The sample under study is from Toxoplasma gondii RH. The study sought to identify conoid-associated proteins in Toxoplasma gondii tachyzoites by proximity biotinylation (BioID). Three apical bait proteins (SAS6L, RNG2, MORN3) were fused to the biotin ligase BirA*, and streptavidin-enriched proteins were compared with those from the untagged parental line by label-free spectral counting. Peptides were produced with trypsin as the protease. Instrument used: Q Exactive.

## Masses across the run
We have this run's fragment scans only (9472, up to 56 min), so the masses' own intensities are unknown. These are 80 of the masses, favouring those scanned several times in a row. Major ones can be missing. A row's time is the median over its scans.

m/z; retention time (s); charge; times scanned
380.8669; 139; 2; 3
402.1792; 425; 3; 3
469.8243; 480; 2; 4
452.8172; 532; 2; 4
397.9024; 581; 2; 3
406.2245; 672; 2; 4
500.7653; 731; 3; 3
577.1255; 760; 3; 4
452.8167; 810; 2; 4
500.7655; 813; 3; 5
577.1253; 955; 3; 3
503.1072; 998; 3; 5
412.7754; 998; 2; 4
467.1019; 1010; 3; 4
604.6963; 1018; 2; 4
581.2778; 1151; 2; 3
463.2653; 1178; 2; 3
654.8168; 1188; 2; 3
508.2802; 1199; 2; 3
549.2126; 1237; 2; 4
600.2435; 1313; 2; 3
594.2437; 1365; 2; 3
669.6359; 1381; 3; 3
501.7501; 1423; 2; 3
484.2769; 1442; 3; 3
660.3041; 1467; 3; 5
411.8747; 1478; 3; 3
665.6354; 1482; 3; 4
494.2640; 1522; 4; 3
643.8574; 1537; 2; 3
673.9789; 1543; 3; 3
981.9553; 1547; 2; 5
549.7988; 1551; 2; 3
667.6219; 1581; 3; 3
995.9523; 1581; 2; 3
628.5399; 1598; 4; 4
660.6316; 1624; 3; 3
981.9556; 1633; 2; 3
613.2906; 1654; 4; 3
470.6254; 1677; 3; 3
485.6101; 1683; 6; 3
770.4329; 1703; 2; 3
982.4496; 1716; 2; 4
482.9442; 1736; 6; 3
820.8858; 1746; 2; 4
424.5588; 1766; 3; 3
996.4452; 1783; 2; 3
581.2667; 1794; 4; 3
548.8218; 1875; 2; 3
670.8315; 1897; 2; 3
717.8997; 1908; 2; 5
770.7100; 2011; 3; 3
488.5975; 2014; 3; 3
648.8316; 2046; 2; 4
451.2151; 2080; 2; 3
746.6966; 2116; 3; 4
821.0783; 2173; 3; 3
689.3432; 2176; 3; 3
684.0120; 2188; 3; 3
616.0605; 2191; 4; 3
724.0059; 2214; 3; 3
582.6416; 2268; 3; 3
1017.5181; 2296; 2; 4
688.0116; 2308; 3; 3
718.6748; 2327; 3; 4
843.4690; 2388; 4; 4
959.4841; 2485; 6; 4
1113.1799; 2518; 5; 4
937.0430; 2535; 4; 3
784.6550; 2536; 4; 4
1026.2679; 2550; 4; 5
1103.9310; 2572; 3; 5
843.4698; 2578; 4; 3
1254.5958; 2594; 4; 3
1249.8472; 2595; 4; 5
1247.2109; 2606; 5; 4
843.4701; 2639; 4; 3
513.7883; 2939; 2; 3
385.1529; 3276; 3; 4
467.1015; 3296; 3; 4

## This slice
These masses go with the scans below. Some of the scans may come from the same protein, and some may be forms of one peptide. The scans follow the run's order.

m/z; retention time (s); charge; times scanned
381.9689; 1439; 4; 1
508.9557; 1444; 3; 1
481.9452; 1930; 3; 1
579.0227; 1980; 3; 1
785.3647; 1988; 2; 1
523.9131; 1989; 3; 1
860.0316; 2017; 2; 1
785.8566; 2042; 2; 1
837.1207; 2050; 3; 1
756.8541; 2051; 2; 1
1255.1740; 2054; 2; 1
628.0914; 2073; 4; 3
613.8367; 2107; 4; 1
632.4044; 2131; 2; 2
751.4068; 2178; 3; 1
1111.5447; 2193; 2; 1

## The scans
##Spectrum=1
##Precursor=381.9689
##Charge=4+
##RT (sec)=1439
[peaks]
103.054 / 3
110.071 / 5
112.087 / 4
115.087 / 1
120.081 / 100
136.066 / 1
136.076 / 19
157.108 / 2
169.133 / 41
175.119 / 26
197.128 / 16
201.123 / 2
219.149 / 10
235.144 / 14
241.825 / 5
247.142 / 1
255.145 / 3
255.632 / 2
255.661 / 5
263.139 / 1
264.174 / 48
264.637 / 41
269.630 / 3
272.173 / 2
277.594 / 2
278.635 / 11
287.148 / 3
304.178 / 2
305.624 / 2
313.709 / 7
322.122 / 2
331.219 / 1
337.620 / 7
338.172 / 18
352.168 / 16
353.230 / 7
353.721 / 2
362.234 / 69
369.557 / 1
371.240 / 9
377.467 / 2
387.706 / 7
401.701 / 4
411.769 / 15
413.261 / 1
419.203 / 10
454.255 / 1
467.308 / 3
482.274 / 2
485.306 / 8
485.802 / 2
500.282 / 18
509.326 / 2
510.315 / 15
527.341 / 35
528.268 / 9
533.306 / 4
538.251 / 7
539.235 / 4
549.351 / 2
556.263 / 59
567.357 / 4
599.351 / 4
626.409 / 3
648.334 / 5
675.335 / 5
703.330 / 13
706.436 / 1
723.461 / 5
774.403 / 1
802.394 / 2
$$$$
Best match: FRDHFVPVPVRR, probability 99%
Protein: Alveolin domain containing intermediate filament IMC1 (BN1205_024030, A0A0F7V263)
Fragment ions:
- 110.071: imm. H
- 112.087: imm. R-NH3
- 120.081: imm. F
- 157.108: y1-H2O+
- 169.133: int(VP-CO)
- 175.119: y1+
- 197.128: int(VP)
- 219.149: int(FV-CO)
- 241.825: y6+++
- 247.142: int(FV)
- 255.661: y4-NH3++
- 264.174: y4++
- 269.630: b4-H2O++
- 278.635: b4++
- 287.148: b2-NH3+
- 304.178: b2+
- 313.709: y5++
- 331.219: y2+
- 352.168: b5++
- 353.230: int(PVR)
- 353.721: y6-NH3++
- 362.234: y6++
- 369.557: y9+++
- 377.467: precursor-H2O++++
- 401.701: b6++
- 411.769: y7++
- 413.261: y3-NH3+
- 419.203: b3+
- 485.306: y8++
- 509.326: y4-H2O+
- 510.315: y4-NH3+
- 527.341: y4+
- 528.268: a4+
- 538.251: b4-H2O+
- 539.235: b4-NH3+
- 549.351: int(PVPVR)
- 556.263: b4+
- 626.409: y5+
- 675.335: a5+
- 703.330: b5+
- 706.436: y6-NH3+
- 723.461: y6+
- 774.403: a6+
- 802.394: b6+

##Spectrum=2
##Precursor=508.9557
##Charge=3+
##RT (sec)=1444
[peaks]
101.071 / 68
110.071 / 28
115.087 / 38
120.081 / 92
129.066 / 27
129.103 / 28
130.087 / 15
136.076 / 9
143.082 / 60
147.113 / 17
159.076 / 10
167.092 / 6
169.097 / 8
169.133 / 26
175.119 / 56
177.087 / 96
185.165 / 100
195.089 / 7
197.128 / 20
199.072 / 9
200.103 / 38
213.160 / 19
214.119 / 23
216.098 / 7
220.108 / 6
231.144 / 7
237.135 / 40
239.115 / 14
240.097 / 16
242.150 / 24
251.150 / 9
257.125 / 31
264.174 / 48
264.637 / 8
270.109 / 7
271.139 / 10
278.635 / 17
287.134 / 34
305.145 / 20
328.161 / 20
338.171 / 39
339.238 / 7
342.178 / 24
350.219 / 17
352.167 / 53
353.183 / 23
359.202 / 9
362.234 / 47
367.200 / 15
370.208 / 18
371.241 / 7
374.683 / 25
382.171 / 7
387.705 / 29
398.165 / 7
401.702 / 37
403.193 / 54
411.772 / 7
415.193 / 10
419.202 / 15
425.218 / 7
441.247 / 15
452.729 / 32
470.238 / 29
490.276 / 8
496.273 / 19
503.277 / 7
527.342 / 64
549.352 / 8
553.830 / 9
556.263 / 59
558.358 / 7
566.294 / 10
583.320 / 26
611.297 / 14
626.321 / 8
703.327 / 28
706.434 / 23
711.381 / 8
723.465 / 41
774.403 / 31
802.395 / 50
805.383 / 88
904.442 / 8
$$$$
The same neutral mass as scan 1, at another charge and at about the same time. Shared peaks include scan 1's b6+, b6++, y1+, y4+, y4++, y6+, y6++ and y7++.
Best match: FRDHFVPVPVRR, probability 99%
Protein: Alveolin domain containing intermediate filament IMC1 (BN1205_024030, A0A0F7V263)
Fragment ions:
- 110.071: imm. H
- 120.081: imm. F
- 175.119: y1+
- 264.174: y4++
- 278.635: b4++
- 352.167: b5++
- 362.234: y6++
- 401.702: b6++
- 411.772: y7++
- 419.202: b3+
- 503.277: precursor-NH3+++
- 527.342: y4+
- 549.352: int(PVPVR)
- 553.830: y9++
- 556.263: b4+
- 703.327: b5+
- 706.434: y6-NH3+
- 723.465: y6+
- 774.403: a6+
- 802.395: b6+
Probable co-eluting peptide: AAAQQLQQSA/2 at m/z 508.26, with b2+ 143.082, y2+ 177.087, b3+ 214.119, y3+ 305.145, b4+ 342.178, b5+ 470.238, b6+ 583.320, b7+ 711.381

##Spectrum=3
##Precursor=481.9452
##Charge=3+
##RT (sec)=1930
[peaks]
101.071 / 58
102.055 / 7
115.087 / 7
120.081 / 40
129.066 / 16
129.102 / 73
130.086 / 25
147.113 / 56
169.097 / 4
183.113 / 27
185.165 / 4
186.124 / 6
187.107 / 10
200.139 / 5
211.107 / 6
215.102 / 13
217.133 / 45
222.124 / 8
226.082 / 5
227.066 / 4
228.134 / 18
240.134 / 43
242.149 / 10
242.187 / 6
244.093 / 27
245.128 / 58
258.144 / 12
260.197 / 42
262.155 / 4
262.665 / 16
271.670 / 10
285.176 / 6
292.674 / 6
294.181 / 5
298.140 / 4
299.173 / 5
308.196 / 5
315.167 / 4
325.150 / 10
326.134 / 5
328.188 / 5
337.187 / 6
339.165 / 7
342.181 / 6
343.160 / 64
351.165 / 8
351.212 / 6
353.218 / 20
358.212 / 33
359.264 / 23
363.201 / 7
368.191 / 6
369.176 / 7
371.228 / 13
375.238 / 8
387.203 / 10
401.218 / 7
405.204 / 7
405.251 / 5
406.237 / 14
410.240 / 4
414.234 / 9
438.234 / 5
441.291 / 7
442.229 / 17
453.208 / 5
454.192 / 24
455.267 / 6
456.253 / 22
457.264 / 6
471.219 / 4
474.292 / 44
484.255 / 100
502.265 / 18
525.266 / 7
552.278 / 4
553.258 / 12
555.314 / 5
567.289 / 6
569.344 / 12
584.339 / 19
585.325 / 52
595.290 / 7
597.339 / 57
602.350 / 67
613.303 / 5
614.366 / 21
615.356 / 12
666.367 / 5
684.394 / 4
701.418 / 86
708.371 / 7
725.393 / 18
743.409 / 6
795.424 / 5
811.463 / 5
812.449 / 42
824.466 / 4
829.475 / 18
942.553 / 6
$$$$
Best match: EKPFLQVQDVIK, probability 99%
Protein: Alveolin domain containing intermediate filament IMC1 (BN1205_024030, A0A0F7V263)
Fragment ions:
- 101.071: imm. Q
- 102.055: a1+
- 120.081: imm. F
- 129.102: y1-H2O+
- 130.086: y1-NH3+
- 147.113: y1+
- 169.097: b3-H2O++
- 187.107: int(DV-CO)
- 200.139: int(QV-CO)
- 215.102: int(DV)
- 217.133: int(PF-CO)
- 228.134: int(QV)
- 240.134: b2-H2O+
- 242.149: int(LQ)
- 242.187: y2-H2O+
- 244.093: int(QD)
- 245.128: int(PF)
- 258.144: b2+
- 260.197: y2+
- 292.674: y5-H2O++
- 299.173: b5-H2O++
- 328.188: int(DVI)
- 337.187: b3-H2O+
- 343.160: int(VQD)
- 351.212: y6++
- 358.212: int(PFL)
- 359.264: y3+
- 363.201: b6-H2O++
- 406.237: y7-H2O++
- 442.229: int(VQDV)
- 457.264: y4-NH3+
- 471.219: int(QVQD)
- 474.292: y4+
- 484.255: b4-H2O+
- 502.265: b4+
- 584.339: y5-H2O+
- 585.325: y5-NH3+
- 597.339: b5-H2O+
- 602.350: y5+
- 684.394: y6-NH3+
- 701.418: y6+
- 725.393: b6-H2O+
- 743.409: b6+
- 811.463: y7-H2O+
- 812.449: y7-NH3+
- 824.466: b7-H2O+
- 829.475: y7+
- 942.553: y8+

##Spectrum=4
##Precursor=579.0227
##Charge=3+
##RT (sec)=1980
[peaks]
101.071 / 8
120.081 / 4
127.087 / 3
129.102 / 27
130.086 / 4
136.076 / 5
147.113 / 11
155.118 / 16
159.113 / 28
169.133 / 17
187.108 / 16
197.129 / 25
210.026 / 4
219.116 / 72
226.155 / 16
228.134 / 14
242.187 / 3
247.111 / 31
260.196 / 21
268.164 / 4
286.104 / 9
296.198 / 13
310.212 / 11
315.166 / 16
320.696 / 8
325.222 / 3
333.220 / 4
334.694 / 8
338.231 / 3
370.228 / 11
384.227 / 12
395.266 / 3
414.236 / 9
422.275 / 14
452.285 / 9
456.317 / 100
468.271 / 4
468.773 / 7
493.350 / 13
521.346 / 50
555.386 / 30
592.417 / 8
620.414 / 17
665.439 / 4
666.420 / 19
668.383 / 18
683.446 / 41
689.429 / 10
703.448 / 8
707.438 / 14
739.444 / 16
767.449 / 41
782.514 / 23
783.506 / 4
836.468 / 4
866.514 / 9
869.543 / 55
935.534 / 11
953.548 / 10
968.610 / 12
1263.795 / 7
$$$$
Best match: M(+15.99)VPKPVVVSVQVPVLK, probability 98%
Protein: Alveolin domain containing intermediate filament IMC1 (BN1205_024030, A0A0F7V263)
Fragment ions:
- 101.071: imm. Q
- 129.102: y1-H2O+
- 130.086: y1-NH3+
- 147.113: y1+
- 159.113: int(VS-CO)
- 169.133: int(VP-CO)
- 187.108: int(VS)
- 197.129: int(VP)
- 219.116: a2+
- 226.155: int(PK)
- 228.134: int(VQ)
- 242.187: y2-H2O+
- 247.111: b2+
- 260.196: y2+
- 296.198: int(PVV)
- 310.212: int(PVL)
- 315.166: int(SVQ)
- 325.222: int(VPK)
- 334.694: b6++
- 384.227: b7++
- 395.266: int(PVVV)
- 414.236: int(VSVQ)
- 422.275: int(VPKP)
- 456.317: y4+
- 468.271: b9-H2O++
- 521.346: int(PKPVV)
- 555.386: y5+
- 620.414: int(PKPVVV)
- 666.420: y6-NH3+
- 668.383: b6+
- 683.446: y6+
- 703.448: b7-CH4SO+
- 767.449: b7+
- 782.514: y7+
- 866.514: b8+
- 869.543: y8+
- 935.534: b9-H2O+
- 953.548: b9+
- 968.610: y9+
- 1263.795: y12+

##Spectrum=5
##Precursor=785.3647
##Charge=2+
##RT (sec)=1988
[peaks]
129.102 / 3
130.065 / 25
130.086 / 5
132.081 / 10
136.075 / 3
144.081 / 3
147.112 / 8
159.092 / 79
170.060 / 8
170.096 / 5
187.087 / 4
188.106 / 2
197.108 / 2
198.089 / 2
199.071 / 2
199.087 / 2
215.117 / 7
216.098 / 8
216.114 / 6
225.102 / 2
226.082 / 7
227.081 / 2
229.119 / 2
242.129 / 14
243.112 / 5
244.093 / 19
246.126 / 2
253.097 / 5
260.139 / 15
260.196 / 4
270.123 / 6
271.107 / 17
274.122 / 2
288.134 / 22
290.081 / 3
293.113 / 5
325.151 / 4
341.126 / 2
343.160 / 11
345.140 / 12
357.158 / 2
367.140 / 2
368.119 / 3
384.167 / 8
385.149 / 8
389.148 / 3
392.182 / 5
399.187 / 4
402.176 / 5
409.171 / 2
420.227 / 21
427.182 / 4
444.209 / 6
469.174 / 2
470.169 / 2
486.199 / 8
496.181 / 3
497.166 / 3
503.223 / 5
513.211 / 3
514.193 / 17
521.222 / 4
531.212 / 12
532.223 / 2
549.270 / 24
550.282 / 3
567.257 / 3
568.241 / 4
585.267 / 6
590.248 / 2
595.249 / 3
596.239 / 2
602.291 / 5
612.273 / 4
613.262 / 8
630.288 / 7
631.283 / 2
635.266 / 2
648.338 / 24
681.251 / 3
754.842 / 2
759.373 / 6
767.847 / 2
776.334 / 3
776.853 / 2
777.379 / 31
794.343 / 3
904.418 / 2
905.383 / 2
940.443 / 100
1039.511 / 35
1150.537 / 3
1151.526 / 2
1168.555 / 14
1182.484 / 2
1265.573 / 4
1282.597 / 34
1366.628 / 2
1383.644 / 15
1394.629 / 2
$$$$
Best match: WTNEVYEVEC(+57.02)IK, probability 99%
Protein: Alveolin domain containing intermediate filament IMC1 (BN1205_024030, A0A0F7V263)
Fragment ions:
- 129.102: y1-H2O+
- 130.086: y1-NH3+
- 136.075: imm. Y
- 147.112: y1+
- 159.092: imm. W
- 198.089: int(TN-H2O)
- 216.098: int(TN)
- 226.082: int(NE-H2O)
- 229.119: int(EV)
- 244.093: int(NE)
- 246.126: int(C(+57.02)I-CO)
- 260.139: a2+
- 260.196: y2+
- 270.123: b2-H2O+
- 274.122: int(C(+57.02)I)
- 288.134: b2+
- 290.081: int(EC(+57.02))
- 293.113: int(YE)
- 325.151: int(NEV-H2O)
- 343.160: int(NEV)
- 345.140: int(TNE)
- 384.167: b3-H2O+
- 385.149: b3-NH3+
- 389.148: int(VEC(+57.02))
- 392.182: int(EVY)
- 402.176: b3+
- 420.227: y3+
- 444.209: int(TNEV)
- 513.211: b4-H2O+
- 514.193: b4-NH3+
- 521.222: int(EVYE)
- 549.270: y4+
- 602.291: a5+
- 612.273: b5-H2O+
- 613.262: b5-NH3+
- 630.288: b5+
- 648.338: y5+
- 759.373: y6-H2O+
- 776.853: precursor-NH3++
- 777.379: y6+
- 940.443: y7+
- 1039.511: y8+
- 1150.537: y9-H2O+
- 1151.526: y9-NH3+
- 1168.555: y9+
- 1265.573: y10-NH3+
- 1282.597: y10+
- 1366.628: y11-NH3+
- 1383.644: y11+

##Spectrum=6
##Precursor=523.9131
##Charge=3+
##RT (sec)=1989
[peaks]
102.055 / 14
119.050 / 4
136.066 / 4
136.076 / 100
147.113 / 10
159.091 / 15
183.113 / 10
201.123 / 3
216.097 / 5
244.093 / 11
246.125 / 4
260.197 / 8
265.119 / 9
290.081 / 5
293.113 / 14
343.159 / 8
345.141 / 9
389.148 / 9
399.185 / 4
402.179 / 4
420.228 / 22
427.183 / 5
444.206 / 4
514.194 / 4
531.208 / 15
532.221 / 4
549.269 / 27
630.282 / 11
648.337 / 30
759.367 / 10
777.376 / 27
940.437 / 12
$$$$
Same neutral mass as scan 5, at another charge and at about the same time. Recurring here: scan 5's b5+, y1+, y2+, y3+, y4+, y5+, y6+ and y7+.
Best match: WTNEVYEVEC(+57.02)IK, probability 99%
Protein: Alveolin domain containing intermediate filament IMC1 (BN1205_024030, A0A0F7V263)
Fragment ions:
- 102.055: imm. E
- 136.076: imm. Y
- 147.113: y1+
- 159.091: imm. W
- 216.097: int(TN)
- 244.093: int(NE)
- 260.197: y2+
- 265.119: int(YE-CO)
- 290.081: int(EC(+57.02))
- 293.113: int(YE)
- 343.159: int(NEV)
- 345.141: int(TNE)
- 389.148: int(VEC(+57.02))
- 402.179: b3+
- 420.228: y3+
- 444.206: int(TNEV)
- 514.194: b4-NH3+
- 549.269: y4+
- 630.282: b5+
- 648.337: y5+
- 759.367: y6-H2O+
- 777.376: y6+
- 940.437: y7+

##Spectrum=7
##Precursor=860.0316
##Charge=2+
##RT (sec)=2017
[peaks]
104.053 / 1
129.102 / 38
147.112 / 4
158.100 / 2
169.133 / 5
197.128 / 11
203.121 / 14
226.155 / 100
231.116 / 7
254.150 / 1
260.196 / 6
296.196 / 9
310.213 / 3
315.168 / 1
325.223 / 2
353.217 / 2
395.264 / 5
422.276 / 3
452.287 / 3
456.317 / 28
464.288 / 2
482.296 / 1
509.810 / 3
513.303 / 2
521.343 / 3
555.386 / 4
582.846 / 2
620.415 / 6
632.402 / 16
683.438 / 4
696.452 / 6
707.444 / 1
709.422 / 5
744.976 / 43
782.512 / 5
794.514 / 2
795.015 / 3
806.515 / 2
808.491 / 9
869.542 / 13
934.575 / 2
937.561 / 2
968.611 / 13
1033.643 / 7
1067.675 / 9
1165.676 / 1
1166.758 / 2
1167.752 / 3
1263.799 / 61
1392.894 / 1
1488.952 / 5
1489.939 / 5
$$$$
Compared with scan 4, this peptide measures about 16.00 Da lighter. Recurring here: that scan's y2+, y4+, y5+, y6+, y7+, y8+, y9+ and y12+. Moved by the same mass: scan 4's b2+ to 231.116, b9+ to 937.561.
Best match: MVPKPVVVSVQVPVLK, probability 99%
Protein: Alveolin domain containing intermediate filament IMC1 (BN1205_024030, A0A0F7V263)
Fragment ions:
- 104.053: imm. M
- 129.102: y1-H2O+
- 147.112: y1+
- 169.133: int(VP-CO)
- 197.128: int(VP)
- 203.121: a2+
- 226.155: int(PK)
- 231.116: b2+
- 260.196: y2+
- 296.196: int(PVV)
- 310.213: int(PVL)
- 315.168: int(SVQ)
- 325.223: int(VPK)
- 395.264: int(PVVV)
- 422.276: int(VPKP)
- 456.317: y4+
- 482.296: int(PVVVS)
- 509.810: b10-H2O++
- 521.343: int(PKPVV)
- 555.386: y5+
- 582.846: b11++
- 620.415: int(PKPVVV)
- 632.402: y12++
- 683.438: y6+
- 696.452: y13++
- 744.976: y14++
- 782.512: y7+
- 794.514: y15++
- 795.015: y15++ 13C
- 869.542: y8+
- 937.561: b9+
- 968.611: y9+
- 1067.675: y10+
- 1166.758: y11+
- 1167.752: y11+ 13C
- 1263.799: y12+
- 1488.952: y14+

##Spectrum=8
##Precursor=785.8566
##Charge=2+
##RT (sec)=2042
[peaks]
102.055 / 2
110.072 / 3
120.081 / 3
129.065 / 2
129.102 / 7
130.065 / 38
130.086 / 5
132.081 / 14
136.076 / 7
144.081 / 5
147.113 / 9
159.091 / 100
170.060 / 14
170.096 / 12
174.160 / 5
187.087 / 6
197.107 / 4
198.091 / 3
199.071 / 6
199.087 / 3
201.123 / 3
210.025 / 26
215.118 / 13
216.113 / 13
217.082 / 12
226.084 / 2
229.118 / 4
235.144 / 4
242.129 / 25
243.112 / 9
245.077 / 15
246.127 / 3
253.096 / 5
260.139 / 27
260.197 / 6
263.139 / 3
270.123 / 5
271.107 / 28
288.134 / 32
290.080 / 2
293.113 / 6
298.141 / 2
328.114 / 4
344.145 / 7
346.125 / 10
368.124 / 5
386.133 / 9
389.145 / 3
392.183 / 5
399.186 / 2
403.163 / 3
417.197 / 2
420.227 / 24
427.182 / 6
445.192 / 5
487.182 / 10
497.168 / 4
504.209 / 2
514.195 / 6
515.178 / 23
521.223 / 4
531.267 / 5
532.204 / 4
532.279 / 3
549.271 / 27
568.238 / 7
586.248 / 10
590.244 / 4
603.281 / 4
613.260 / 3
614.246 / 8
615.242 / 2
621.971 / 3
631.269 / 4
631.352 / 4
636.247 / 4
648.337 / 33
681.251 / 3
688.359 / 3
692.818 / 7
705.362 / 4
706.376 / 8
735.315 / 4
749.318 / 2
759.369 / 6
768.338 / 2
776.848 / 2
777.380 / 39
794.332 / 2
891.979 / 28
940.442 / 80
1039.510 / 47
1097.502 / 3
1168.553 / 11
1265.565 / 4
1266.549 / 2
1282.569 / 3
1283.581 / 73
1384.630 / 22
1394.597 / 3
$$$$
Relative to scan 6, the neutral mass is about 0.98 Da heavier. Recurring here: scan 6's y1+, y2+, y3+, y4+, y5+, y6+ and y7+. Moved by the same mass: scan 6's b3+ to 403.163, b5+ to 631.269.
Best match: WTN(+0.98)EVYEVEC(+57.02)IK, probability 99%
Protein: Alveolin domain containing intermediate filament IMC1 (BN1205_024030, A0A0F7V263)
Fragment ions:
- 102.055: imm. E
- 129.102: y1-H2O+
- 130.086: y1-NH3+
- 136.076: imm. Y
- 147.113: y1+
- 159.091: imm. W
- 199.071: int(TN(+0.98)-H2O)
- 201.123: int(EV-CO)
- 217.082: int(TN(+0.98))
- 229.118: int(EV)
- 235.144: int(VY-CO)
- 245.077: int(N(+0.98)E)
- 260.139: a2+
- 260.197: y2+
- 263.139: int(VY)
- 270.123: b2-H2O+
- 288.134: b2+
- 290.080: int(EC(+57.02))
- 293.113: int(YE)
- 328.114: int(TN(+0.98)E-H2O)
- 344.145: int(N(+0.98)EV)
- 346.125: int(TN(+0.98)E)
- 386.133: b3-NH3+
- 392.183: int(EVY)
- 403.163: b3+
- 420.227: y3+
- 445.192: int(TN(+0.98)EV)
- 504.209: a4+
- 514.195: b4-H2O+
- 515.178: b4-NH3+
- 521.223: int(EVYE)
- 532.204: b4+
- 549.271: y4+
- 603.281: a5+
- 613.260: b5-H2O+
- 614.246: b5-NH3+
- 631.269: b5+
- 648.337: y5+
- 692.818: y11++
- 759.369: y6-H2O+
- 776.848: precursor-H2O++
- 777.380: y6+
- 794.332: b6+
- 940.442: y7+
- 1039.510: y8+
- 1168.553: y9+
- 1265.565: y10-H2O+
- 1266.549: y10-NH3+
- 1283.581: y10+
- 1384.630: y11+

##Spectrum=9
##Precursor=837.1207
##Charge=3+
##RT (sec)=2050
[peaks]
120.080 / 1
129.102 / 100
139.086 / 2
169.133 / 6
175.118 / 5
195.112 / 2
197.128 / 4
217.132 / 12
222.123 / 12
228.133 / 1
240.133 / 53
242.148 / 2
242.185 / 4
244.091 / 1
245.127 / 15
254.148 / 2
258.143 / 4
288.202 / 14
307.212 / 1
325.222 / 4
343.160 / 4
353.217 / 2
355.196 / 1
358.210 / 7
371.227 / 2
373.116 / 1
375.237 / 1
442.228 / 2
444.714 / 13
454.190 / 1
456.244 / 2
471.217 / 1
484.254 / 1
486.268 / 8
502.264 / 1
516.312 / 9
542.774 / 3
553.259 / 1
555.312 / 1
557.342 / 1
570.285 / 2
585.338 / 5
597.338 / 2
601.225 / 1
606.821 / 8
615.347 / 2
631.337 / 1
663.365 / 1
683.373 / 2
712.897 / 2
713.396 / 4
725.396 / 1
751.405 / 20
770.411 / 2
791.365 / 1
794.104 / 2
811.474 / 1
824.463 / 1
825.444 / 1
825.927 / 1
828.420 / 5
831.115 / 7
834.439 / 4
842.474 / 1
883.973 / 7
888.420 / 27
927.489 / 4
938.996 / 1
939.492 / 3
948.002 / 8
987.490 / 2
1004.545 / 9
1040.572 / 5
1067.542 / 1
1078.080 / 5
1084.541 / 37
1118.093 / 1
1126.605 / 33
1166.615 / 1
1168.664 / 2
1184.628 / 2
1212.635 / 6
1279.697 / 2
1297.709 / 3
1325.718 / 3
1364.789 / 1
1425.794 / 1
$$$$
Against scan 3, this peptide measures about 1065.53 Da heavier. Recurring here: scan 3's b2+ and b4+. Shifted by that mass, divided by the ion's charge: scan 3's y1+ to 1212.635 (y10+ here), y2+ to 1325.718 (y11+ here), y6++ to 883.973 (y15++ here).
Best match: EKPFLQVQDVIKPVPC(+57.02)DVEIR, probability 99%
Protein: Alveolin domain containing intermediate filament IMC1 (BN1205_024030, A0A0F7V263)
Fragment ions:
- 120.080: imm. F
- 169.133: int(PV-CO)
- 175.118: y1+
- 197.128: int(PV)
- 217.132: int(PF-CO)
- 228.133: int(QV)
- 240.133: b2-H2O+
- 242.148: int(LQ)
- 242.185: int(IK)
- 244.091: int(QD)
- 245.127: int(PF)
- 258.143: b2+
- 288.202: y2+
- 325.222: int(KPV)
- 343.160: int(VQD)
- 355.196: b3+
- 358.210: int(PFL)
- 373.116: int(PC(+57.02)D)
- 442.228: int(VQDV)
- 444.714: y7++
- 456.244: int(QDVI)
- 471.217: int(QVQD)
- 484.254: b4-H2O+
- 486.268: int(PFLQ)
- 502.264: b4+
- 516.312: y4+
- 542.774: y9++
- 585.338: int(PFLQV)
- 597.338: b5-H2O+
- 601.225: int(PC(+57.02)DVE)
- 606.821: y10++
- 615.347: b5+
- 631.337: y5+
- 663.365: y11++
- 712.897: y12++
- 713.396: int(PFLQVQ)
- 725.396: b6-H2O+
- 751.405: y19+++
- 770.411: y13++
- 791.365: y6+
- 794.104: y20+++
- 824.463: b7-H2O+
- 825.444: b7-NH3+
- 825.927: y14-NH3++
- 831.115: precursor-H2O+++
- 834.439: y14++
- 842.474: b7+
- 883.973: y15++
- 888.420: y7+
- 938.996: y16-H2O++
- 939.492: y16-NH3++
- 948.002: y16++
- 987.490: y8+
- 1004.545: y17++
- 1067.542: b9-H2O+
- 1078.080: y18++
- 1084.541: y9+
- 1118.093: y19-NH3++
- 1126.605: y19++
- 1166.615: b10-H2O+
- 1184.628: b10+
- 1212.635: y10+
- 1279.697: b11-H2O+
- 1297.709: b11+
- 1325.718: y11+
- 1425.794: b12+

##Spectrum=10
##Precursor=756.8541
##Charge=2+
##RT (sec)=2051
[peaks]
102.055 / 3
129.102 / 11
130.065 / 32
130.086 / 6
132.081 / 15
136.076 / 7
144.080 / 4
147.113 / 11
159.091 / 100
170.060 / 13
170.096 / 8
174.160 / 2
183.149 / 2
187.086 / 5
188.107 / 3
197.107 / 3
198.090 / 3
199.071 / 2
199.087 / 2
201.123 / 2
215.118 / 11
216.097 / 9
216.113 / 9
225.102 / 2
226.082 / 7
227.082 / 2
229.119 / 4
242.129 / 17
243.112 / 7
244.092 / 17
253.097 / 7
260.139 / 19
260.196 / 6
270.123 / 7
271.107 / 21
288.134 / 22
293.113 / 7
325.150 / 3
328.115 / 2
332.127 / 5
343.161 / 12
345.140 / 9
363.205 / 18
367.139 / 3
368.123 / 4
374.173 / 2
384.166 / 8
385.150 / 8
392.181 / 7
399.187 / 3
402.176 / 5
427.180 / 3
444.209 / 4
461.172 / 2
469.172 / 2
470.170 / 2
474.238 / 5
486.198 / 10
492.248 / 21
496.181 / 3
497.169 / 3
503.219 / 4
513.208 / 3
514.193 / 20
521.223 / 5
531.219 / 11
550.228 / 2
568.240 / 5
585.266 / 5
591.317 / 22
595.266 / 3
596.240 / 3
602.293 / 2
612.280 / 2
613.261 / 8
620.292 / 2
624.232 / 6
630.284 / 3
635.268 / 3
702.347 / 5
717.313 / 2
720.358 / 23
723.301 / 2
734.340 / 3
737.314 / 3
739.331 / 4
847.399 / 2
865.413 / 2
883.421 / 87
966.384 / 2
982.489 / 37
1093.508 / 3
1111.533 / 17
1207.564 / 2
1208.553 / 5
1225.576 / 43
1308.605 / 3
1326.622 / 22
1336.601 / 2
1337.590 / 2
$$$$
Relative to scan 5, the neutral mass is about 57.02 Da lighter. Recurring here: that scan's b2+, b3+, b5+, y1+ and y2+. Shifted by that mass: scan 5's y3+ to 363.205, y4+ to 492.248, y5+ to 591.317, y6+ to 720.358, y7+ to 883.421.
Best match: WTNEVYEVECIK, probability 99%
Protein: Alveolin domain containing intermediate filament IMC1 (BN1205_024030, A0A0F7V263)
Fragment ions:
- 102.055: imm. E
- 129.102: y1-H2O+
- 130.086: y1-NH3+
- 136.076: imm. Y
- 147.113: y1+
- 159.091: imm. W
- 201.123: int(EV-CO)
- 216.097: int(TN)
- 226.082: int(NE-H2O)
- 229.119: int(EV)
- 244.092: int(NE)
- 260.139: a2+
- 260.196: y2+
- 270.123: b2-H2O+
- 288.134: b2+
- 293.113: int(YE)
- 325.150: int(NEV-H2O)
- 332.127: int(VEC)
- 343.161: int(NEV)
- 345.140: int(TNE)
- 363.205: y3+
- 374.173: int(EVY-H2O)
- 384.166: b3-H2O+
- 385.150: b3-NH3+
- 392.181: int(EVY)
- 402.176: b3+
- 444.209: int(TNEV)
- 461.172: int(EVEC)
- 474.238: y4-H2O+
- 492.248: y4+
- 513.208: b4-H2O+
- 514.193: b4-NH3+
- 521.223: int(EVYE)
- 531.219: b4+
- 591.317: y5+
- 602.293: a5+
- 612.280: b5-H2O+
- 613.261: b5-NH3+
- 630.284: b5+
- 702.347: y6-H2O+
- 720.358: y6+
- 865.413: y7-H2O+
- 883.421: y7+
- 982.489: y8+
- 1111.533: y9+
- 1207.564: y10-H2O+
- 1208.553: y10-NH3+
- 1225.576: y10+
- 1308.605: y11-H2O+
- 1326.622: y11+

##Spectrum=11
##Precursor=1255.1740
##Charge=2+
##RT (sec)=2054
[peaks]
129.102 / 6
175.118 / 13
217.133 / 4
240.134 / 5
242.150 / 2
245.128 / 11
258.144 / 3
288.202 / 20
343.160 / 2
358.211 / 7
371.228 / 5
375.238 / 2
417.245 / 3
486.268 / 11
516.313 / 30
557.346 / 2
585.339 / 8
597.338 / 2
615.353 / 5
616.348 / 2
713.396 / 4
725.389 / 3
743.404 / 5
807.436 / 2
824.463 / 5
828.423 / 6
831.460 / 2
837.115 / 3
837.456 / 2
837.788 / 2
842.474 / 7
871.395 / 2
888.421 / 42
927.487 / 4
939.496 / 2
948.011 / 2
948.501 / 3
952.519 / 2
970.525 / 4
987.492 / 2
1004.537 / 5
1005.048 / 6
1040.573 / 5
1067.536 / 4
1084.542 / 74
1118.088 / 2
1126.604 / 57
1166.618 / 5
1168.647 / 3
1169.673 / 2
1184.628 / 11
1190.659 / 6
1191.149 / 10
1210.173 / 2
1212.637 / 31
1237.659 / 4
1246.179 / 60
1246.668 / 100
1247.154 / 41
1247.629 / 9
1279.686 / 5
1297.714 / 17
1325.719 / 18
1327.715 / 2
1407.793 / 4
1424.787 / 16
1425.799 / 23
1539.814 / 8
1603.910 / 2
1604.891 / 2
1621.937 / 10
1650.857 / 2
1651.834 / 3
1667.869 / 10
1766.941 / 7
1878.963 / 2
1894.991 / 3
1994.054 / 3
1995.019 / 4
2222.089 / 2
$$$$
The same neutral mass as scan 9, at another charge and at about the same time. The peaks in common include that scan's y7+, y8+, y9+, y10+, y11+, y16++, y17++ and y19++.
Best match: EKPFLQVQDVIKPVPC(+57.02)DVEIR, probability 99%
Protein: Alveolin domain containing intermediate filament IMC1 (BN1205_024030, A0A0F7V263)
Fragment ions:
- 175.118: y1+
- 217.133: int(PF-CO)
- 240.134: b2-H2O+
- 242.150: int(LQ)
- 245.128: int(PF)
- 258.144: b2+
- 288.202: y2+
- 343.160: int(VQD)
- 358.211: int(PFL)
- 417.245: y3+
- 486.268: int(PFLQ)
- 516.313: y4+
- 585.339: int(PFLQV)
- 597.338: b5-H2O+
- 615.353: b5+
- 713.396: int(PFLQVQ)
- 725.389: b6-H2O+
- 743.404: b6+
- 824.463: b7-H2O+
- 842.474: b7+
- 871.395: y7-NH3+
- 888.421: y7+
- 939.496: y16-NH3++
- 948.011: y16++
- 952.519: b8-H2O+
- 970.525: b8+
- 987.492: y8+
- 1004.537: y17++
- 1067.536: b9-H2O+
- 1084.542: y9+
- 1118.088: y19-NH3++
- 1126.604: y19++
- 1166.618: b10-H2O+
- 1184.628: b10+
- 1190.659: y20++
- 1212.637: y10+
- 1246.179: precursor-H2O++
- 1246.668: precursor-NH3++
- 1279.686: b11-H2O+
- 1297.714: b11+
- 1325.719: y11+
- 1407.793: b12-H2O+
- 1424.787: y12+
- 1425.799: b12+
- 1539.814: y13+
- 1603.910: b14-H2O+
- 1604.891: b14-NH3+
- 1621.937: b14+
- 1650.857: y14-NH3+
- 1667.869: y14+
- 1766.941: y15+
- 1894.991: y16+
- 1994.054: b17+

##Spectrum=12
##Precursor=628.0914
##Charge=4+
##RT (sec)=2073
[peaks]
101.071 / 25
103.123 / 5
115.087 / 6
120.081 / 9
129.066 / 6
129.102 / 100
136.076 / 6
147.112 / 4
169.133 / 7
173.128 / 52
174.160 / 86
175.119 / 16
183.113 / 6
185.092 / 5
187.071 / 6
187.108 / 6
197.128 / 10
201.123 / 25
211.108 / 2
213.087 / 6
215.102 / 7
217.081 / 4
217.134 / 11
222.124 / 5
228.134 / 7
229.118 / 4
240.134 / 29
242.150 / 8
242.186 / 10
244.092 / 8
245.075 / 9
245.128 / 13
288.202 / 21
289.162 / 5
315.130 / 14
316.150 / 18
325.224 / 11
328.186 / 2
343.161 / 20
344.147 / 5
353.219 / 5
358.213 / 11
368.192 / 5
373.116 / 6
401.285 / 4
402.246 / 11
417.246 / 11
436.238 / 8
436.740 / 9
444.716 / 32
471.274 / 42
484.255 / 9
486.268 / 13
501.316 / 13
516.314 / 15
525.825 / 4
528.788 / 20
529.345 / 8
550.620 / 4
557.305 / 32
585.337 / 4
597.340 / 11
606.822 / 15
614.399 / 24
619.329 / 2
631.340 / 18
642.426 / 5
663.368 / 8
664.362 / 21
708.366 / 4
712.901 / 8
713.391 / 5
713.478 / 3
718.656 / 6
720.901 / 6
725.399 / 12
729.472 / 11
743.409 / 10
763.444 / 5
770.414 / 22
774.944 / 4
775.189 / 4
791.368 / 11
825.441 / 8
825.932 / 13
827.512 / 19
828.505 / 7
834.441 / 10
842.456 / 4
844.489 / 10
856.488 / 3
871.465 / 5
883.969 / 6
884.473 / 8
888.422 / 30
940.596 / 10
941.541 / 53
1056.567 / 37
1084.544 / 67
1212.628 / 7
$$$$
Same neutral mass as scan 11, in a different charge state and at about the same time. Shared peaks include scan 11's b6+, y1+, y2+, y3+, y4+, y7+, y9+ and y10+.
Best match: EKPFLQVQDVIKPVPC(+57.02)DVEIR, probability 99%
Protein: Alveolin domain containing intermediate filament IMC1 (BN1205_024030, A0A0F7V263)
Fragment ions:
- 101.071: imm. Q
- 120.081: imm. F
- 175.119: y1+
- 240.134: b2-H2O+
- 288.202: y2+
- 325.224: int(KPV)
- 328.186: int(DVI)
- 343.161: int(VQD)
- 344.147: int(DVE)
- 358.213: int(PFL)
- 373.116: int(PC(+57.02)D)
- 417.246: y3+
- 444.716: y7++
- 484.255: b4-H2O+
- 486.268: int(PFLQ)
- 516.314: y4+
- 585.337: int(PFLQV)
- 597.340: b5-H2O+
- 606.822: y10++
- 631.340: y5+
- 663.368: y11++
- 712.901: y12++
- 725.399: b6-H2O+
- 743.409: b6+
- 770.414: y13++
- 791.368: y6+
- 825.441: b7-NH3+
- 825.932: y14-NH3++
- 834.441: y14++
- 883.969: y15++
- 884.473: y15++ 13C
- 888.422: y7+
- 1084.544: y9+
- 1212.628: y10+

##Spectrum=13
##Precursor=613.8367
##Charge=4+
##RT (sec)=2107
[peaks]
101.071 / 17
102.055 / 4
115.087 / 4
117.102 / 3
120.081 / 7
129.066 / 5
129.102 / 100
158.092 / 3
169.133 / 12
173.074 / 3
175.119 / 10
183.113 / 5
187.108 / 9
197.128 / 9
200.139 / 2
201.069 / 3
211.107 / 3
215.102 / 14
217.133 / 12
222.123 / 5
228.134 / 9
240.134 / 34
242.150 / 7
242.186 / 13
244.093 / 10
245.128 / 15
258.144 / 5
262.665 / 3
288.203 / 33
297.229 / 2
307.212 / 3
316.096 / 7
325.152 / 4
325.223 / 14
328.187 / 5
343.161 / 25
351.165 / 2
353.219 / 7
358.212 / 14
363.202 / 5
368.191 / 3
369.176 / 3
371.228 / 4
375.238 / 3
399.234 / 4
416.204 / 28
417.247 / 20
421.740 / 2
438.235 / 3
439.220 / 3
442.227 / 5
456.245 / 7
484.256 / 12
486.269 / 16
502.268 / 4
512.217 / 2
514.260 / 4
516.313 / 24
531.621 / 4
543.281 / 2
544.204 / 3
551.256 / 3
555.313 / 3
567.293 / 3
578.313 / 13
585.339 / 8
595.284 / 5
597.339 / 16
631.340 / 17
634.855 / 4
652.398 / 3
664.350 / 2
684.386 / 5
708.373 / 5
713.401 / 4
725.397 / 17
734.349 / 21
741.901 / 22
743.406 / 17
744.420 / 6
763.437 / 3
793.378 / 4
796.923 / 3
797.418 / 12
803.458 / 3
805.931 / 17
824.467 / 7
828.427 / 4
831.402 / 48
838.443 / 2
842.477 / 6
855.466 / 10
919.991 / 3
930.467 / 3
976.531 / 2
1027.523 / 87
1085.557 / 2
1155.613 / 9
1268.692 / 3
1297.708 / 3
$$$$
Compared with scan 11, the neutral mass is about 57.02 Da lighter. Shared peaks include that scan's b2+, b6+, b7+, b11+, y1+, y2+, y3+ and y4+. Moved by the same mass: that scan's y7+ to 831.402, y8+ to 930.467, y9+ to 1027.523, y10+ to 1155.613, y11+ to 1268.692.
Best match: EKPFLQVQDVIKPVPCDVEIR, probability 99%
Protein: Alveolin domain containing intermediate filament IMC1 (BN1205_024030, A0A0F7V263)
Fragment ions:
- 101.071: imm. Q
- 102.055: a1+
- 120.081: imm. F
- 158.092: y1-NH3+
- 169.133: int(PV-CO)
- 173.074: int(PC-CO)
- 175.119: y1+
- 187.108: int(DV-CO)
- 197.128: int(PV)
- 200.139: int(QV-CO)
- 201.069: int(PC)
- 215.102: int(DV)
- 217.133: int(PF-CO)
- 228.134: int(QV)
- 240.134: b2-H2O+
- 242.150: int(LQ)
- 242.186: int(IK)
- 244.093: int(QD)
- 245.128: int(PF)
- 258.144: b2+
- 288.203: y2+
- 316.096: int(PCD)
- 325.223: int(KPV)
- 328.187: int(DVI)
- 343.161: int(VQD)
- 358.212: int(PFL)
- 363.202: b6-H2O++
- 399.234: y3-H2O+
- 416.204: y7++
- 417.247: y3+
- 421.740: b7++
- 442.227: int(VQDV)
- 456.245: int(QDVI)
- 484.256: b4-H2O+
- 486.269: int(PFLQ)
- 502.268: b4+
- 512.217: int(PVPCD)
- 514.260: y9++
- 516.313: y4+
- 543.281: b9++
- 544.204: int(PCDVE)
- 578.313: y10++
- 585.339: int(PFLQV)
- 597.339: b5-H2O+
- 631.340: y5+
- 634.855: y11++
- 684.386: y12++
- 713.401: b12++
- 725.397: b6-H2O+
- 734.349: y6+
- 741.901: y13++
- 743.406: b6+
- 796.923: y14-H2O++
- 797.418: y14-NH3++
- 805.931: y14++
- 824.467: b7-H2O+
- 831.402: y7+
- 842.477: b7+
- 855.466: y15++
- 930.467: y8+
- 1027.523: y9+
- 1085.557: b9+
- 1155.613: y10+
- 1268.692: y11+
- 1297.708: b11+

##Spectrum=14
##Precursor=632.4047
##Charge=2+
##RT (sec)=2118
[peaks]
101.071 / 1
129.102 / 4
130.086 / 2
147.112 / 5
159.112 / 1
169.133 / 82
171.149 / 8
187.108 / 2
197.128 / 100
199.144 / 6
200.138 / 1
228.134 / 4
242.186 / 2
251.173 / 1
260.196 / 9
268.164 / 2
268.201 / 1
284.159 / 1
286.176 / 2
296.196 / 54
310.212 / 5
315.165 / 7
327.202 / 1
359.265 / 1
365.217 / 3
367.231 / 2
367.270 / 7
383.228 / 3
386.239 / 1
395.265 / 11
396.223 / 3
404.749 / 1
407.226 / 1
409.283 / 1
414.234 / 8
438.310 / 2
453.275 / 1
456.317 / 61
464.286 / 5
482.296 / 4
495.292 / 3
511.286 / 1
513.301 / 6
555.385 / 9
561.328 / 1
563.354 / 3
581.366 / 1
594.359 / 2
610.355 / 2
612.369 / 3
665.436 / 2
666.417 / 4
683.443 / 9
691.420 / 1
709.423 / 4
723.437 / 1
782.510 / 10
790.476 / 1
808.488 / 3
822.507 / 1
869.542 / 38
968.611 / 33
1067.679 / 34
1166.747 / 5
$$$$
Against scan 7, the neutral mass is about 455.25 Da lighter. The peaks in common include scan 7's y4+, y5+, y6+, y7+, y8+, y9+, y10+ and y11+. Shifted by that mass: that scan's b9+ to 482.296 (b5+ here).
Best match: PVVVSVQVPVLK, probability 99%
Protein: Alveolin domain containing intermediate filament IMC1 (BN1205_024030, A0A0F7V263)
Fragment ions:
- 101.071: imm. Q
- 129.102: y1-H2O+
- 130.086: y1-NH3+
- 147.112: y1+
- 159.112: int(VS-CO)
- 169.133: a2+
- 171.149: int(VV-CO)
- 187.108: int(VS)
- 197.128: b2+
- 199.144: int(VV)
- 200.138: int(VQ-CO)
- 228.134: int(VQ)
- 242.186: y2-H2O+
- 260.196: y2+
- 268.164: int(VVS-H2O)
- 268.201: a3+
- 286.176: int(VVS)
- 296.196: b3+
- 310.212: int(PVL)
- 315.165: int(SVQ)
- 327.202: int(VQV)
- 359.265: y3+
- 367.270: a4+
- 395.265: b4+
- 409.283: int(VPVL)
- 414.234: int(VSVQ)
- 438.310: y4-H2O+
- 456.317: y4+
- 464.286: b5-H2O+
- 482.296: b5+
- 555.385: y5+
- 563.354: b6-H2O+
- 581.366: b6+
- 666.417: y6-NH3+
- 683.443: y6+
- 709.423: b7+
- 782.510: y7+
- 790.476: b8-H2O+
- 808.488: b8+
- 869.542: y8+
- 968.611: y9+
- 1067.679: y10+
- 1166.747: y11+

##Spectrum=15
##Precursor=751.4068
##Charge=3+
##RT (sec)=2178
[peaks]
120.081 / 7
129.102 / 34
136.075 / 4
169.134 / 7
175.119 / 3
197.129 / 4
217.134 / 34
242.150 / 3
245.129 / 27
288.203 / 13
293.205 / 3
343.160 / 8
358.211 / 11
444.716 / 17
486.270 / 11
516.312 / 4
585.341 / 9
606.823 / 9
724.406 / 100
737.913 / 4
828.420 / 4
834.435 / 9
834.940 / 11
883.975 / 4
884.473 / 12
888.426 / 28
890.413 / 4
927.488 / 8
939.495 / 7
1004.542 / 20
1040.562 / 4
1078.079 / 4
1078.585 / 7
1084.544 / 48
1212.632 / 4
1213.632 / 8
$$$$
Relative to scan 13, this peptide measures about 200.12 Da lighter. Recurring here: scan 13's y1+, y2+ and y4+.
Best match: PFLQVQDVIKPVPC(+57.02)DVEIR, probability 99%
Protein: Alveolin domain containing intermediate filament IMC1 (BN1205_024030, A0A0F7V263)
Fragment ions:
- 120.081: imm. F
- 169.134: int(PV-CO)
- 175.119: y1+
- 197.129: int(PV)
- 217.134: a2+
- 242.150: int(LQ)
- 245.129: b2+
- 288.203: y2+
- 343.160: int(VQD)
- 358.211: b3+
- 444.716: y7++
- 486.270: b4+
- 516.312: y4+
- 585.341: b5+
- 606.823: y10++
- 828.420: b7+
- 834.435: y14++
- 834.940: y14++ 13C
- 883.975: y15++
- 888.426: y7+
- 927.488: b8+
- 939.495: y16-NH3++
- 1004.542: y17++
- 1040.562: b9+
- 1078.079: y18++
- 1078.585: y18++ 13C
- 1084.544: y9+
- 1212.632: y10+

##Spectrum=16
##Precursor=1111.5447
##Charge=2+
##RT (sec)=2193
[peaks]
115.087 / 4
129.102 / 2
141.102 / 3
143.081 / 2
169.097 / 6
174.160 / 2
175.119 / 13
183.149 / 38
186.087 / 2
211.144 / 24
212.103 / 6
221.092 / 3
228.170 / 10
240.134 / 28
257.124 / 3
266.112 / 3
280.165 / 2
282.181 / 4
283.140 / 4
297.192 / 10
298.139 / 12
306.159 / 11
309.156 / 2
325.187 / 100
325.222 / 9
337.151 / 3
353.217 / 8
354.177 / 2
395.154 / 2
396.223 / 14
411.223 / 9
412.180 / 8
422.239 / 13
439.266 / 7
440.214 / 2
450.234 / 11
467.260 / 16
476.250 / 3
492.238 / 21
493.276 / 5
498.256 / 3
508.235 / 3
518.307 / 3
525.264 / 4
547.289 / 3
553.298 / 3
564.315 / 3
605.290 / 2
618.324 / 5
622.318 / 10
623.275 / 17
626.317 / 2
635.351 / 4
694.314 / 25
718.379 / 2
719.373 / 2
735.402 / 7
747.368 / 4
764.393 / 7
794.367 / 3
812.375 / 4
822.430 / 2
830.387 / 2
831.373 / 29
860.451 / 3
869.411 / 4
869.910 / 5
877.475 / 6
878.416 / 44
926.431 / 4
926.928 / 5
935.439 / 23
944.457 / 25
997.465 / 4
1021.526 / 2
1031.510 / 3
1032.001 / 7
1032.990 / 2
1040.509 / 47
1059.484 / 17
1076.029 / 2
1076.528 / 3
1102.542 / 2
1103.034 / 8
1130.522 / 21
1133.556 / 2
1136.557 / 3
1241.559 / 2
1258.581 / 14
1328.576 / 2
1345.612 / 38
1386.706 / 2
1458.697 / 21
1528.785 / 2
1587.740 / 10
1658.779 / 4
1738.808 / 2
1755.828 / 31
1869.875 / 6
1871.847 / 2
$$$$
Best match: AAPINPAELSQADIHAMWMR, probability 99%
Protein: Alveolin domain containing intermediate filament IMC1 (BN1205_024030, A0A0F7V263)
Fragment ions:
- 115.087: a2+
- 141.102: int(AP-CO)
- 143.081: b2+
- 169.097: int(AP)
- 175.119: y1+
- 183.149: int(PI-CO)
- 211.144: int(PI)
- 212.103: int(NP)
- 240.134: b3+
- 282.181: int(API)
- 283.140: int(NPA)
- 298.139: int(PAE)
- 306.159: y2+
- 325.187: int(PIN)
- 325.222: a4+
- 353.217: b4+
- 396.223: int(APIN)
- 411.223: int(PAEL)
- 412.180: int(NPAE)
- 422.239: int(PINP)
- 439.266: a5+
- 450.234: b5-NH3+
- 467.260: b5+
- 492.238: y3+
- 493.276: int(PINPA)
- 498.256: int(PAELS)
- 547.289: b6-NH3+
- 564.315: b6+
- 618.324: b7-NH3+
- 622.318: int(PINPAE)
- 623.275: y4+
- 626.317: int(PAELSQ)
- 635.351: b7+
- 694.314: y5+
- 747.368: b8-NH3+
- 764.393: b8+
- 794.367: y13++
- 831.373: y6+
- 860.451: b9-NH3+
- 869.411: y15-H2O++
- 869.910: y15-NH3++
- 877.475: b9+
- 878.416: y15++
- 926.431: y16-H2O++
- 926.928: y16-NH3++
- 935.439: y16++
- 944.457: y7+
- 1031.510: y18-H2O++
- 1032.001: y18-NH3++
- 1040.509: y18++
- 1059.484: y8+
- 1076.029: y19++
- 1076.528: y19++ 13C
- 1102.542: precursor-H2O++
- 1103.034: precursor-NH3++
- 1130.522: y9+
- 1241.559: y10-NH3+
- 1258.581: y10+
- 1328.576: y11-NH3+
- 1345.612: y11+
- 1458.697: y12+
- 1528.785: b15+
- 1587.740: y13+
- 1658.779: y14+
- 1738.808: y15-NH3+
- 1755.828: y15+
- 1869.875: y16+

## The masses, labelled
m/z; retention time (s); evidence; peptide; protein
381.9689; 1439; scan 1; FRDHFVPVPVRR; Alveolin domain containing intermediate filament IMC1 (A0A0F7V263)
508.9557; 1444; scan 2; FRDHFVPVPVRR; Alveolin domain containing intermediate filament IMC1 (A0A0F7V263)
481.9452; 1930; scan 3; EKPFLQVQDVIK; Alveolin domain containing intermediate filament IMC1 (A0A0F7V263)
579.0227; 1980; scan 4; M(+15.99)VPKPVVVSVQVPVLK; Alveolin domain containing intermediate filament IMC1 (A0A0F7V263)
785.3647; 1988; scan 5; WTNEVYEVEC(+57.02)IK; Alveolin domain containing intermediate filament IMC1 (A0A0F7V263)
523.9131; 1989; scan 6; WTNEVYEVEC(+57.02)IK; Alveolin domain containing intermediate filament IMC1 (A0A0F7V263)
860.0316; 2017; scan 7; MVPKPVVVSVQVPVLK; Alveolin domain containing intermediate filament IMC1 (A0A0F7V263)
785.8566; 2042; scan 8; WTN(+0.98)EVYEVEC(+57.02)IK; Alveolin domain containing intermediate filament IMC1 (A0A0F7V263)
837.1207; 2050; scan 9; EKPFLQVQDVIKPVPC(+57.02)DVEIR; Alveolin domain containing intermediate filament IMC1 (A0A0F7V263)
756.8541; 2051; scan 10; WTNEVYEVECIK; Alveolin domain containing intermediate filament IMC1 (A0A0F7V263)
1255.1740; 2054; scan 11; EKPFLQVQDVIKPVPC(+57.02)DVEIR; Alveolin domain containing intermediate filament IMC1 (A0A0F7V263)
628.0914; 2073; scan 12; EKPFLQVQDVIKPVPC(+57.02)DVEIR; Alveolin domain containing intermediate filament IMC1 (A0A0F7V263)
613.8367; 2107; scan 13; EKPFLQVQDVIKPVPCDVEIR; Alveolin domain containing intermediate filament IMC1 (A0A0F7V263)
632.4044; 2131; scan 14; PVVVSVQVPVLK; Alveolin domain containing intermediate filament IMC1 (A0A0F7V263)
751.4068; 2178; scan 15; PFLQVQDVIKPVPC(+57.02)DVEIR; Alveolin domain containing intermediate filament IMC1 (A0A0F7V263)
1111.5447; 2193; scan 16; AAPINPAELSQADIHAMWMR; Alveolin domain containing intermediate filament IMC1 (A0A0F7V263)

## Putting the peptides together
- Scans 1, 2, 3, 4, 5, 6, 7, 8, 9, 10, 11, 12, 13, 14, 15 and 16: 8 peptides of Alveolin domain containing intermediate filament IMC1 (BN1205_024030, A0A0F7V263). These scans cover residues 345-372, 380-412 and 420-439 of its 609 residues.